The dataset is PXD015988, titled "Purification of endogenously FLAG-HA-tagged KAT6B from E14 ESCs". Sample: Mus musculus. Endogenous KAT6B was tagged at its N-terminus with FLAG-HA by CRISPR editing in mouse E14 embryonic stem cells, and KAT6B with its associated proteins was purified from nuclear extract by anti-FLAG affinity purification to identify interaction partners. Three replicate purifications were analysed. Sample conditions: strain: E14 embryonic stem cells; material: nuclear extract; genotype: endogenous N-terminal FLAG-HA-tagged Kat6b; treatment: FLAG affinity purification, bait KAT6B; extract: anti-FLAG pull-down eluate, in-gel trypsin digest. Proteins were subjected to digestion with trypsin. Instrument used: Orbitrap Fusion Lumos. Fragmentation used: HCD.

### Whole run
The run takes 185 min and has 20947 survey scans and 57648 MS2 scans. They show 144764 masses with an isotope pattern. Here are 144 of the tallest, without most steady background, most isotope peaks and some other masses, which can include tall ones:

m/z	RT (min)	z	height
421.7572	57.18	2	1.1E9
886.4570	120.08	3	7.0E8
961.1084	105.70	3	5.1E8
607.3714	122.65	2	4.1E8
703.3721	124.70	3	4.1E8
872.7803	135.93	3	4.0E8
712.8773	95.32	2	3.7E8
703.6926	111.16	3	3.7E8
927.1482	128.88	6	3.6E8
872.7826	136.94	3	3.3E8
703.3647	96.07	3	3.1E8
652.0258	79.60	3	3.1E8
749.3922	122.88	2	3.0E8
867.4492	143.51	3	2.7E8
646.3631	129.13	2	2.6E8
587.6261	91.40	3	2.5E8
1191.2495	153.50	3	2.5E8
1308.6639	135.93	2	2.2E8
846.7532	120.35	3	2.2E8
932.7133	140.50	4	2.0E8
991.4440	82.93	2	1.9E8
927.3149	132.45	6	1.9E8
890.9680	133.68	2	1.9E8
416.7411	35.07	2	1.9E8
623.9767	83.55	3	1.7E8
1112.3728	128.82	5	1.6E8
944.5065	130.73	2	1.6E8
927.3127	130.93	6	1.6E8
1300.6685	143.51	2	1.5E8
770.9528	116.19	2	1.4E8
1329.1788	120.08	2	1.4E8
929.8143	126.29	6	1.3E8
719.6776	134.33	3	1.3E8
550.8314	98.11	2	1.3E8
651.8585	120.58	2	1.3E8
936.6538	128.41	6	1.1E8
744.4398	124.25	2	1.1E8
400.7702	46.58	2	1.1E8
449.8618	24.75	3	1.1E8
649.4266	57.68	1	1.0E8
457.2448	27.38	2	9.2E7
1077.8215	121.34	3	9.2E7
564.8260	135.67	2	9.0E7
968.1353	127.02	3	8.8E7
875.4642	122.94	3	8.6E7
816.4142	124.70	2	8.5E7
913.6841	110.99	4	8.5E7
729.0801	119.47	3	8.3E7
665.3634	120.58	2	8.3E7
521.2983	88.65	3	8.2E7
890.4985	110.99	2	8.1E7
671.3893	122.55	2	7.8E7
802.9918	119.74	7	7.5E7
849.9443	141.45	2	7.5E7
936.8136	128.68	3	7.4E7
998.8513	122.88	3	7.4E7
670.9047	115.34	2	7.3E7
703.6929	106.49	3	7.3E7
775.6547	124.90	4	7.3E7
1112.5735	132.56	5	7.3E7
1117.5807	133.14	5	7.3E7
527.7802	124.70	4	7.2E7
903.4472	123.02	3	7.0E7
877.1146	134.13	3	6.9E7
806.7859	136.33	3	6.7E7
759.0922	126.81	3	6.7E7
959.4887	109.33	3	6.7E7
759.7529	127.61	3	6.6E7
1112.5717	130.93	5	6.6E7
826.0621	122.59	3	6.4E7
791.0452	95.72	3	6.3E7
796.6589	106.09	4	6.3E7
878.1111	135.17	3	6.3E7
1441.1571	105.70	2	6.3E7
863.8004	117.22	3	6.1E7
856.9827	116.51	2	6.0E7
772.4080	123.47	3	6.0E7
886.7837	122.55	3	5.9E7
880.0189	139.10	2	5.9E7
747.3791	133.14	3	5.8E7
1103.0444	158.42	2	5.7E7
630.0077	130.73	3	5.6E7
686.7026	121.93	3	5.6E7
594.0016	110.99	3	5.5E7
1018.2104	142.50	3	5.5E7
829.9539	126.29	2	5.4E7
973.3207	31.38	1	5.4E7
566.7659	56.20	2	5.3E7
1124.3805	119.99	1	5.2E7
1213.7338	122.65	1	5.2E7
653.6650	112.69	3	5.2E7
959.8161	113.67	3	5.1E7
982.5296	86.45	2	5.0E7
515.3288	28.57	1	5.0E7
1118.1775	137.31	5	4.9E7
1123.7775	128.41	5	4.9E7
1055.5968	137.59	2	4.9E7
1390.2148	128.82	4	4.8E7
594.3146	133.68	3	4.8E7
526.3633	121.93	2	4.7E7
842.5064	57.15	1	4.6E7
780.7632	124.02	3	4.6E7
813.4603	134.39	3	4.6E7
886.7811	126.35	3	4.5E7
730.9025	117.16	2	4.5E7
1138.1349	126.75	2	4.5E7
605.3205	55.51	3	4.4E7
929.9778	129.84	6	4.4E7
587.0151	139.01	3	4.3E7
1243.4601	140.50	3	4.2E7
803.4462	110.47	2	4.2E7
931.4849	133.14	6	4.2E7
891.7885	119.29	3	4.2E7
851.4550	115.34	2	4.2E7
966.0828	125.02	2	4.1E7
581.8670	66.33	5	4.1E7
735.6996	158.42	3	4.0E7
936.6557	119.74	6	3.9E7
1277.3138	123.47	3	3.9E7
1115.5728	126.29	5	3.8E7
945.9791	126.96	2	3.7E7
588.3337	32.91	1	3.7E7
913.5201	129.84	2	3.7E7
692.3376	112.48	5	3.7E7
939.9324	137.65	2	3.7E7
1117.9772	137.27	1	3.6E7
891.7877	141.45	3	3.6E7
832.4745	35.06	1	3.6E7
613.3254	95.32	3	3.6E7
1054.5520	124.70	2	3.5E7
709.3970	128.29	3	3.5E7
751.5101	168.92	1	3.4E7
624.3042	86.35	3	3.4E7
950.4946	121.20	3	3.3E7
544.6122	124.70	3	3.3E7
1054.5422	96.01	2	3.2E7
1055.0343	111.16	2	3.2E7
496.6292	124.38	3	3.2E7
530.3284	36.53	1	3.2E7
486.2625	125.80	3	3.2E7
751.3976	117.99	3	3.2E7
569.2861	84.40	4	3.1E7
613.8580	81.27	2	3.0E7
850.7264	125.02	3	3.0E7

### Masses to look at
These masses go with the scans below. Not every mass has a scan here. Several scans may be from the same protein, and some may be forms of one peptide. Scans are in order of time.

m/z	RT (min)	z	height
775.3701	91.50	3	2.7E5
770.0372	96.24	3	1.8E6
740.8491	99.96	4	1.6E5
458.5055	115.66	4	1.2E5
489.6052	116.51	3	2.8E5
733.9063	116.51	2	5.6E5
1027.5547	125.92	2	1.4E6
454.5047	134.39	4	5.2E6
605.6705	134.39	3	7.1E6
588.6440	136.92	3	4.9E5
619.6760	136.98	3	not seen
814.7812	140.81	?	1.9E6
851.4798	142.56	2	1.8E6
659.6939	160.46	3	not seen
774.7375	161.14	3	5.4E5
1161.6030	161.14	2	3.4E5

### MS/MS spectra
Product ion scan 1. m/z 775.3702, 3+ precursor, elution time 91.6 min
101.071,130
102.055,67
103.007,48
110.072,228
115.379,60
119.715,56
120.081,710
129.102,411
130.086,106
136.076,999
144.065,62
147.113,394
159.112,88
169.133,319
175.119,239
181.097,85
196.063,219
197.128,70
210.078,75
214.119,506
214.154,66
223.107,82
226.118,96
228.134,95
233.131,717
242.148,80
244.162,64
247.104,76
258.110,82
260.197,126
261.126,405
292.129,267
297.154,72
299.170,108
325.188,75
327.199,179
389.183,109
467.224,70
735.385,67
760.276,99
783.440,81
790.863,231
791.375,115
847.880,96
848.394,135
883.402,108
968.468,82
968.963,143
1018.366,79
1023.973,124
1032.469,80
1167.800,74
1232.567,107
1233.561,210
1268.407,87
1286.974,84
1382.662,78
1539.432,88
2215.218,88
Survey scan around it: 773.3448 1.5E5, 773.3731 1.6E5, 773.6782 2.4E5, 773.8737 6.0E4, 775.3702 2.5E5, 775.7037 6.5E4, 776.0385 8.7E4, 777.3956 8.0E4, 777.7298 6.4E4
First choice: M[Oxidation]LQGLANGPQC[Carbamidomethyl]AHYC[Carbamidomethyl]FSLLK [high]
Protein: MKIAA0225 protein (Nup205, Q6ZQG1)
Fragment ions:
immonium Q: 101.071
immonium H: 110.072
immonium F: 120.081
y1-H2O: 129.102
y1-NH3: 130.086
immonium Y: 136.076
y1: 147.113
b2-CH4SO: 197.128
internal LQ-CO: 214.154
internal PQ: 226.118
a2: 233.131
internal LQ: 242.148
y2: 260.197
b2: 261.126
internal LQG: 299.170
b3-CH4SO: 325.188
b3: 389.183
y13^2: 790.863
y14^2: 847.880
y15^2: 883.402
y17^2: 968.468
y17^2 iso1: 968.963
b18-H2O^2: 1023.973

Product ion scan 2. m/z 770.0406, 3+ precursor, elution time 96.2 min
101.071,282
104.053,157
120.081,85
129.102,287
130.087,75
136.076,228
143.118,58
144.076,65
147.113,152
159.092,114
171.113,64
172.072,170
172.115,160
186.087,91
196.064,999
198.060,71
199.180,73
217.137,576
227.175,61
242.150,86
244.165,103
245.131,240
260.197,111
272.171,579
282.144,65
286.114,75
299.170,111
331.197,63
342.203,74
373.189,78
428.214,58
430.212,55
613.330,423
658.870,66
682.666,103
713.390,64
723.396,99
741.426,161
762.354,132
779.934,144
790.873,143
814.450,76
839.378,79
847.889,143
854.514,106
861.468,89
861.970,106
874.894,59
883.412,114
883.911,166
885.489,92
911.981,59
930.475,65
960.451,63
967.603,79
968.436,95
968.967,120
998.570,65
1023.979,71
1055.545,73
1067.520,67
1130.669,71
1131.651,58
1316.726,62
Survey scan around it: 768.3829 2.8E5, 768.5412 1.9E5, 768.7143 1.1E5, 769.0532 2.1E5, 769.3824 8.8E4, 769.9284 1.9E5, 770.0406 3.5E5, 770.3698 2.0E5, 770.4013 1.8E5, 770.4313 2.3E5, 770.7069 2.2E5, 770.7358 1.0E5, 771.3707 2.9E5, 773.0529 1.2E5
Relative to scan 1, this peptide measures about 15.99 Da lighter. The peaks in common include scan 1's y1, y2, y13^2, y14^2 and y15^2. Shifted by that mass: that scan's b2 to 245.131, b3 to 373.189.
First choice: MLQGLANGPQC[Carbamidomethyl]AHYC[Carbamidomethyl]FSLLK [very high]
Protein: MKIAA0225 protein (Nup205, Q6ZQG1)
Fragment ions:
immonium Q: 101.071
immonium M: 104.053
immonium F: 120.081
y1-H2O: 129.102
y1-NH3: 130.087
immonium Y: 136.076
y1: 147.113
a2: 217.137
internal GLA: 242.150
b2: 245.131
y2: 260.197
internal LQG: 299.170
b3: 373.189
b4: 430.212
y12^2: 762.354
y13^2: 790.873
y14-NH3^2: 839.378
y14^2: 847.889
y15-NH3^2: 874.894
y15^2: 883.412
y15^2 iso1: 883.911
y7: 930.475
y18-NH3^2: 1023.979
y8: 1067.520

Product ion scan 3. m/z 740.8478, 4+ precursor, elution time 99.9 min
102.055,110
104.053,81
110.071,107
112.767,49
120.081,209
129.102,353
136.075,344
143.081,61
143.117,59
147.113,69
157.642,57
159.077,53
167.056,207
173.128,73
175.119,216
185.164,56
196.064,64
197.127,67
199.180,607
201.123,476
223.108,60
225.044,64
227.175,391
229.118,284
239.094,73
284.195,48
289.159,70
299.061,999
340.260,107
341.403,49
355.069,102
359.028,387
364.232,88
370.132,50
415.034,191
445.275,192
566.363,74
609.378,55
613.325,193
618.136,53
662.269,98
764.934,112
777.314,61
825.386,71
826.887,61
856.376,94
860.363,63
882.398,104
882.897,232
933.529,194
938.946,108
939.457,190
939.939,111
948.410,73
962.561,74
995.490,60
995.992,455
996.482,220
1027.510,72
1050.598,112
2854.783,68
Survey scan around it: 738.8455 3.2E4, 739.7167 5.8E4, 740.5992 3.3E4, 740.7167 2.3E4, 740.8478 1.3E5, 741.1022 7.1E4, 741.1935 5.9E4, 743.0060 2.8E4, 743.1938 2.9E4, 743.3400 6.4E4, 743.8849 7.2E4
First choice: LLHLLLDDMPVKPYSDGEGGM[Oxidation]EDENR as its M+1 isotope [moderate]; or LLHLLLDDM[Oxidation]PVKPYSDGEGGMEDENR as its M+1 isotope [very low]
The fragments leave the site open.
Protein: MKIAA0225 protein (Nup205, Q6ZQG1)
Fragment ions for the leading candidate:
immonium E: 102.055
immonium M: 104.053
immonium H: 110.071
immonium Y: 136.075
y1: 175.119
a2: 199.180
b2: 227.175
y2: 289.159
internal LLL: 340.260
b3: 364.232
y5: 662.269
b8: 933.529
y17^2: 948.410

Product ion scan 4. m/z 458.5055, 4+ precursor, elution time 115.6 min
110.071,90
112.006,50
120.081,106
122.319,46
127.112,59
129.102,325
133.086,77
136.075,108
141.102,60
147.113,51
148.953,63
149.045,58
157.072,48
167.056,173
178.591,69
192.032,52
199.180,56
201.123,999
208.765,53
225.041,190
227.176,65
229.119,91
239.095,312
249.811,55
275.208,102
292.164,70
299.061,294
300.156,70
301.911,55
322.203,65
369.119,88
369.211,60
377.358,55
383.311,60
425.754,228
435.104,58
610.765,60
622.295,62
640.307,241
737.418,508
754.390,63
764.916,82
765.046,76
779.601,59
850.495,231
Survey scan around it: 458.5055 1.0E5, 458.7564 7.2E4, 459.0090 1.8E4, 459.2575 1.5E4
First choice: DLEHLM[Oxidation]LLIGELYKK [high]
Protein: MKIAA0225 protein (Nup205, Q6ZQG1)
Fragment ions:
immonium H: 110.071
y1-H2O: 129.102
immonium Y: 136.075
y1: 147.113
internal LL-CO: 199.180
a2: 201.123
internal LL: 227.176
b2: 229.119
y2: 275.208
internal YK: 292.164
internal IGE: 300.156
y6^2: 369.211
y7^2: 425.754
y6: 737.418
y7: 850.495

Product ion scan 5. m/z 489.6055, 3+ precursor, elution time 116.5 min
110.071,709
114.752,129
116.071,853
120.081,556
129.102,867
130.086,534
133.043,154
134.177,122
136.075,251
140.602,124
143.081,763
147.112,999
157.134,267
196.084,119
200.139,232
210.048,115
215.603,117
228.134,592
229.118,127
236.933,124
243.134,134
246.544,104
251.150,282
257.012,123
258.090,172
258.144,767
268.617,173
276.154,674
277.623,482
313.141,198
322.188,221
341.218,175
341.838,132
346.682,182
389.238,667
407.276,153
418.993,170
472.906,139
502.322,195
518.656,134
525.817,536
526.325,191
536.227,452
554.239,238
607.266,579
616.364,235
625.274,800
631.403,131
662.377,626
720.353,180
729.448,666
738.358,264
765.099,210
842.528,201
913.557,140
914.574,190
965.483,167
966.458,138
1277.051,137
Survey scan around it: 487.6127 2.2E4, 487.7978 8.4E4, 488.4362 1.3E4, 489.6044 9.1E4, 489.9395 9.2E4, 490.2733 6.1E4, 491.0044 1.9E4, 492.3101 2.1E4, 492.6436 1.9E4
First choice: [Acetyl]-TC[Carbamidomethyl]LHAILNILEK [high]
Protein: MKIAA0225 protein (Nup205, Q6ZQG1)
Fragment ions:
immonium H: 110.071
a1: 116.071
y1-H2O: 129.102
y1-NH3: 130.086
immonium C(cam): 133.043
y1: 147.112
internal LN-CO: 200.139
internal LN: 228.134
internal LE: 243.134
internal LH: 251.150
y2-H2O: 258.144
b4-H2O^2: 268.617
y2: 276.154
b4^2: 277.623
b5^2: 313.141
internal LHA: 322.188
internal ILN: 341.218
y3: 389.238
y4: 502.322
y9^2: 525.817
b4-H2O: 536.227
b4: 554.239
b5-H2O: 607.266
y5: 616.364
b5: 625.274
y11^2: 662.377
b6-H2O: 720.353
y6: 729.448
b6: 738.358
y7: 842.528
b8: 965.483

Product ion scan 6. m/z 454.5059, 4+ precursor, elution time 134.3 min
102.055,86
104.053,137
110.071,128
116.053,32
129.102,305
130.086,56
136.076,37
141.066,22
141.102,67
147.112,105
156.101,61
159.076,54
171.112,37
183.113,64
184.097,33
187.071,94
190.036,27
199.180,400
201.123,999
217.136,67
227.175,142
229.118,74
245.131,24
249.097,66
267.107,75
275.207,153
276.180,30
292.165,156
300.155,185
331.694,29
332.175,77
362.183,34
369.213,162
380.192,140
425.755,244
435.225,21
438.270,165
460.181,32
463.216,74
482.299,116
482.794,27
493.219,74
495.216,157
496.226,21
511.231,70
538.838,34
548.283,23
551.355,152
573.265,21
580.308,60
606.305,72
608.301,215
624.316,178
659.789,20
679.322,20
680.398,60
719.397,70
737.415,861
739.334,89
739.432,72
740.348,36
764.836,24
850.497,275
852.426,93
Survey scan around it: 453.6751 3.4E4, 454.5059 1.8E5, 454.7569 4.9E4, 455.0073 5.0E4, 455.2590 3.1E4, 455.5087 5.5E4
Compared with scan 4, the neutral mass is about 16.00 Da lighter. Recurring here: scan 4's b2, y1, y2, y6, y6^2, y7 and y7^2.
First choice: DLEHLMLLIGELYKK [very high]
Protein: MKIAA0225 protein (Nup205, Q6ZQG1)
Fragment ions:
immonium E: 102.055
immonium M: 104.053
immonium H: 110.071
y1-H2O: 129.102
y1-NH3: 130.086
immonium Y: 136.076
y1: 147.112
internal GE-CO: 159.076
internal IG: 171.112
internal GE: 187.071
internal LL-CO: 199.180
a2: 201.123
internal LM-CO: 217.136
internal LL: 227.175
b2: 229.118
internal LM: 245.131
internal EH-H2O: 249.097
internal EH: 267.107
y2: 275.207
y4^2: 276.180
internal YK: 292.165
internal IGE: 300.155
y5-H2O^2: 331.694
internal LEH-H2O: 362.183
y6^2: 369.213
internal LEH: 380.192
y7^2: 425.755
y3: 438.270
internal GELY: 463.216
y8^2: 482.299
b4: 495.216
internal EHLM: 511.231
y9^2: 538.838
y4: 551.355
a5: 580.308
b5: 608.301
y5: 680.398
y6: 737.415
b6: 739.334
y7: 850.497
b7: 852.426

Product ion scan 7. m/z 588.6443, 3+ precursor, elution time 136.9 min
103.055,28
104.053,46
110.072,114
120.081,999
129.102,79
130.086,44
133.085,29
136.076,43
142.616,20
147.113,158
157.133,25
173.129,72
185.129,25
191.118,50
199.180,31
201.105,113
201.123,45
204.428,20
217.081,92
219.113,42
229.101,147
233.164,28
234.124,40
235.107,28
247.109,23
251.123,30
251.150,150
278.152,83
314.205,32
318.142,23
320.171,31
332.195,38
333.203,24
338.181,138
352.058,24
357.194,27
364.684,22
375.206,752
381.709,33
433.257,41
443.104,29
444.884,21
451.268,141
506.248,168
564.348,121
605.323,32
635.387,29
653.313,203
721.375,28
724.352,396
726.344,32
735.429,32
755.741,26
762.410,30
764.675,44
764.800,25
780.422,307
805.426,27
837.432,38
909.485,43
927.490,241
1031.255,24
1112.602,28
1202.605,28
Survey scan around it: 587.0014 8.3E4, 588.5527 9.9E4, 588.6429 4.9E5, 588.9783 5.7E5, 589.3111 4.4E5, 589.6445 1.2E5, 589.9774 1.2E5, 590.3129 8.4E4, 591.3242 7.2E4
First choice: IHSLITDFLAFMPMK [very high]
Protein: MKIAA0225 protein (Nup205, Q6ZQG1)
Fragment ions:
immonium M: 104.053
immonium H: 110.072
immonium F: 120.081
y1-H2O: 129.102
y1-NH3: 130.086
y1: 147.113
internal LA-CO: 157.133
internal SL-CO: 173.129
internal LA: 185.129
internal AF-CO: 191.118
internal MP-CO: 201.105
internal SL: 201.123
internal TD: 217.081
internal AF: 219.113
internal MP: 229.101
b2: 251.150
y2: 278.152
internal SLI: 314.205
b3-H2O: 320.171
internal FLA: 332.195
b6^2: 333.203
b3: 338.181
y3-H2O: 357.194
y3: 375.206
b7-H2O^2: 381.709
b4-H2O: 433.257
b4: 451.268
y4: 506.248
b5: 564.348
y5: 653.313
y6: 724.352
b7-H2O: 762.410
b7: 780.422
y7: 837.432
b8-H2O: 909.485
b8: 927.490

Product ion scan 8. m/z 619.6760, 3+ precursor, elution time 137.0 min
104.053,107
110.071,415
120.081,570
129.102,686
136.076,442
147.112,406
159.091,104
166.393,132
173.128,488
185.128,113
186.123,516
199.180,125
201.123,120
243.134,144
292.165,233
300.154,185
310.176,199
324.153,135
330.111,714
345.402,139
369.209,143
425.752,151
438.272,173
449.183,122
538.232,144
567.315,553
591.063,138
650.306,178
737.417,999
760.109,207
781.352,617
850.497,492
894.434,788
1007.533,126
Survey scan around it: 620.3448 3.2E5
First choice: unidentified

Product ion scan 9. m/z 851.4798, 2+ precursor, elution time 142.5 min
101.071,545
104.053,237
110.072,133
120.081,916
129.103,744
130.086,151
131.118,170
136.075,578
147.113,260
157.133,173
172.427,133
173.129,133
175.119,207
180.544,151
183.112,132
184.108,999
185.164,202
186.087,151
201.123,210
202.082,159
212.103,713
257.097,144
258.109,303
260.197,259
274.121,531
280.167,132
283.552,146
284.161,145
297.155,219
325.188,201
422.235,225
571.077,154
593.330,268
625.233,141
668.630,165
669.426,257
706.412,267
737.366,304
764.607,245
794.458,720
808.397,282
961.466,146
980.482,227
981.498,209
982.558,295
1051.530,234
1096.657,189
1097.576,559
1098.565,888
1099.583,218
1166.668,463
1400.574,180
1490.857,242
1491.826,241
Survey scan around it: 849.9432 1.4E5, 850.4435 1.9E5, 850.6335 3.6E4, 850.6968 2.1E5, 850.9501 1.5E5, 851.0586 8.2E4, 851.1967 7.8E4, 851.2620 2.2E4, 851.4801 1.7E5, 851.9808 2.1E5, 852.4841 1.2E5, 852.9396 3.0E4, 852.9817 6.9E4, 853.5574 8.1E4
First choice: NPPNLALYLLGFELK [very high]
Protein: MKIAA0225 protein (Nup205, Q6ZQG1)
Fragment ions:
immonium F: 120.081
y1-H2O: 129.103
y1-NH3: 130.086
immonium Y: 136.075
y1: 147.113
a2: 184.108
b2: 212.103
y2: 260.197
internal PNL: 325.188
y5: 593.330
y6: 706.412
y14^2: 794.458
y8: 982.558
b11: 1166.668
y13: 1490.857

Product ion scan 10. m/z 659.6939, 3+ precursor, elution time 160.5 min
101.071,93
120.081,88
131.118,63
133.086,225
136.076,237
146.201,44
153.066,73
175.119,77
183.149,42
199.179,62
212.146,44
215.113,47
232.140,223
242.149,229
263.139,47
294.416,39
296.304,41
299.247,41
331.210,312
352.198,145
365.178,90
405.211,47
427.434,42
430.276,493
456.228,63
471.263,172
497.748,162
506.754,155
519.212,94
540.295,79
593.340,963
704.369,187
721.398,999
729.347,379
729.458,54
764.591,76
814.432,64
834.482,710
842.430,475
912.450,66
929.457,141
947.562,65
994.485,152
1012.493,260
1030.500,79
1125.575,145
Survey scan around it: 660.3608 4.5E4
First choice: PLLM[Oxidation]EEISTILQYVVGR [very high]
Protein: MKIAA0225 protein (Nup205, Q6ZQG1)
Fragment ions:
immonium Q: 101.071
immonium Y: 136.076
y1: 175.119
a2: 183.149
y2-NH3: 215.113
y2: 232.140
internal LQ: 242.149
internal YV: 263.139
y3: 331.210
internal LQY: 405.211
y4: 430.276
b4: 471.263
internal LM[Oxidation]EE: 519.212
y5: 593.340
y6-NH3: 704.369
y6: 721.398
b6: 729.347
a7: 814.432
y7: 834.482
b7: 842.430
b8: 929.457
y8: 947.562
b9-H2O: 1012.493
b9: 1030.500
b10-H2O: 1125.575

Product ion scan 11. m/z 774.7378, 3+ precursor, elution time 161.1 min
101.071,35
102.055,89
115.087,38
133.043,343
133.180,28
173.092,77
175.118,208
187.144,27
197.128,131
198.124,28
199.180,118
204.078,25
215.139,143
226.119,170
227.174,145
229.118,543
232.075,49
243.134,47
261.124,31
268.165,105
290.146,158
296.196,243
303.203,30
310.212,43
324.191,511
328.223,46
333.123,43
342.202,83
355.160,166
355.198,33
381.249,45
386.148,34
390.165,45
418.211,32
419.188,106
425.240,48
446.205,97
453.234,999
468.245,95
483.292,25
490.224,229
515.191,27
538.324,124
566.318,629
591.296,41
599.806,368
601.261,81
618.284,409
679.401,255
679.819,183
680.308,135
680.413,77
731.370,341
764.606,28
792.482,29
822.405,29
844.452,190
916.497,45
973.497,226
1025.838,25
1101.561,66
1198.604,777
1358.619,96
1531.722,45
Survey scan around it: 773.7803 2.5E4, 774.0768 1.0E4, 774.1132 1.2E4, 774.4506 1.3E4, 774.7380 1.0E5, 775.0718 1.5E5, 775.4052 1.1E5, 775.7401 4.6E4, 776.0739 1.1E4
First choice: [Gln->pyro-Glu]-QLVEIILTAC[Carbamidomethyl]PQELIQAEDR [very high]
Protein: MKIAA0225 protein (Nup205, Q6ZQG1)
Fragment ions:
immonium Q: 101.071
immonium E: 102.055
immonium C(cam): 133.043
internal TA: 173.092
y1: 175.118
internal LT-CO: 187.144
a2: 197.128
internal PQ-CO: 198.124
internal II-CO: 199.180
internal AC[Carbamidomethyl]-CO: 204.078
internal LT: 215.139
internal PQ: 226.119
internal II: 227.174
internal VE: 229.118
internal AC[Carbamidomethyl]: 232.075
internal EI: 243.134
y2: 290.146
a3: 296.196
internal ILT-H2O: 310.212
b3: 324.191
internal ILT: 328.223
internal TAC[Carbamidomethyl]: 333.123
internal LVE: 342.202
internal PQE: 355.160
internal C[Carbamidomethyl]PQ: 386.148
y3: 419.188
a4: 425.240
internal LTAC[Carbamidomethyl]: 446.205
b4: 453.234
internal PQEL: 468.245
y4: 490.224
internal C[Carbamidomethyl]PQE: 515.191
a5: 538.324
b5: 566.318
y10-NH3^2: 591.296
y10^2: 599.806
y5-NH3: 601.261
y5: 618.284
b6: 679.401
y11^2: 679.819
y6: 731.370
b7: 792.482
y14^2: 822.405
y7: 844.452
y8: 973.497
y9: 1101.561
y10: 1198.604

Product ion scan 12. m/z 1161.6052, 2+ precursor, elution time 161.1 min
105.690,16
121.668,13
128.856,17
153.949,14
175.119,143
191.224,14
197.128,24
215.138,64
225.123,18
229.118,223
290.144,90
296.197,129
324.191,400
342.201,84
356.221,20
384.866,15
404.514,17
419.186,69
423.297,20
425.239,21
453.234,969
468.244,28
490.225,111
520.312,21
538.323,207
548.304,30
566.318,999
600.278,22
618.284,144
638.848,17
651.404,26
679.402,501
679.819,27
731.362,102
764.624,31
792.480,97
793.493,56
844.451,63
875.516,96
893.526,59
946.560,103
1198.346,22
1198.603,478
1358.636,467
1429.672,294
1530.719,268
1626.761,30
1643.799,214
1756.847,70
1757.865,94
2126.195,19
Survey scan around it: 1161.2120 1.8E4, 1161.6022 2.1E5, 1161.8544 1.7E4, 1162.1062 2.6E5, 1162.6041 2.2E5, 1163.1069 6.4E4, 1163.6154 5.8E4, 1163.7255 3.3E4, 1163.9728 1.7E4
Same neutral mass as scan 11, in a different charge state and at about the same time. The peaks in common include that scan's y2, y3, y4, y5, y6, y7, y10 and y11^2.
First choice: [Gln->pyro-Glu]-QLVEIILTAC[Carbamidomethyl]PQELIQAEDR [very high]
Protein: MKIAA0225 protein (Nup205, Q6ZQG1)
Fragment ions:
y1: 175.119
a2: 197.128
internal LT: 215.138
b2: 225.123
internal VE: 229.118
y2: 290.144
a3: 296.197
b3: 324.191
internal LVE: 342.201
y3: 419.186
a4: 425.239
b4: 453.234
internal PQEL: 468.244
y4: 490.225
a5: 538.323
b5-H2O: 548.304
b5: 566.318
y5-H2O: 600.278
y5: 618.284
a6: 651.404
b6: 679.402
y11^2: 679.819
y6: 731.362
b7: 792.480
y7: 844.451
b8-H2O: 875.516
b8: 893.526
b9-H2O: 946.560
y10: 1198.603
y11: 1358.636
y12: 1429.672
y13: 1530.719
y14: 1643.799

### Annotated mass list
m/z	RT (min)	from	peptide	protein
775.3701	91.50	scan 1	M[Oxidation]LQGLANGPQC[Carbamidomethyl]AHYC[Carbamidomethyl]FSLLK	Nup205
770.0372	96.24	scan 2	MLQGLANGPQC[Carbamidomethyl]AHYC[Carbamidomethyl]FSLLK	Nup205
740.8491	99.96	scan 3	LLHLLLDDMPVKPYSDGEGGM[Oxidation]EDENR as its M+1 isotope (site uncertain)	Nup205
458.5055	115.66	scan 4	DLEHLM[Oxidation]LLIGELYKK	Nup205
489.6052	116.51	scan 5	[Acetyl]-TC[Carbamidomethyl]LHAILNILEK	Nup205
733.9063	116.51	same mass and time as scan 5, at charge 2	[Acetyl]-TC[Carbamidomethyl]LHAILNILEK	Nup205
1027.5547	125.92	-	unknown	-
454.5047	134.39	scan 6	DLEHLMLLIGELYKK	Nup205
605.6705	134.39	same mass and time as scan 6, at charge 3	DLEHLMLLIGELYKK	Nup205
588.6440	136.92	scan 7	IHSLITDFLAFMPMK	Nup205
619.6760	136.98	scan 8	unknown	-
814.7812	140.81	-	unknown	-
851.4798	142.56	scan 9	NPPNLALYLLGFELK	Nup205
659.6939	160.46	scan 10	PLLM[Oxidation]EEISTILQYVVGR	Nup205
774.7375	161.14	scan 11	[Gln->pyro-Glu]-QLVEIILTAC[Carbamidomethyl]PQELIQAEDR	Nup205
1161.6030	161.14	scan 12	[Gln->pyro-Glu]-QLVEIILTAC[Carbamidomethyl]PQELIQAEDR	Nup205

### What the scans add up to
- Scans 1, 2, 3, 4, 5, 6, 7, 9, 10, 11 and 12: 8 peptides of MKIAA0225 protein (Nup205, Q6ZQG1). These scans cover residues 451-465, 497-511, 575-594, 1057-1071, 1090-1101, 1198-1223, 1312-1328 and 1347-1366 of its 2067 residues.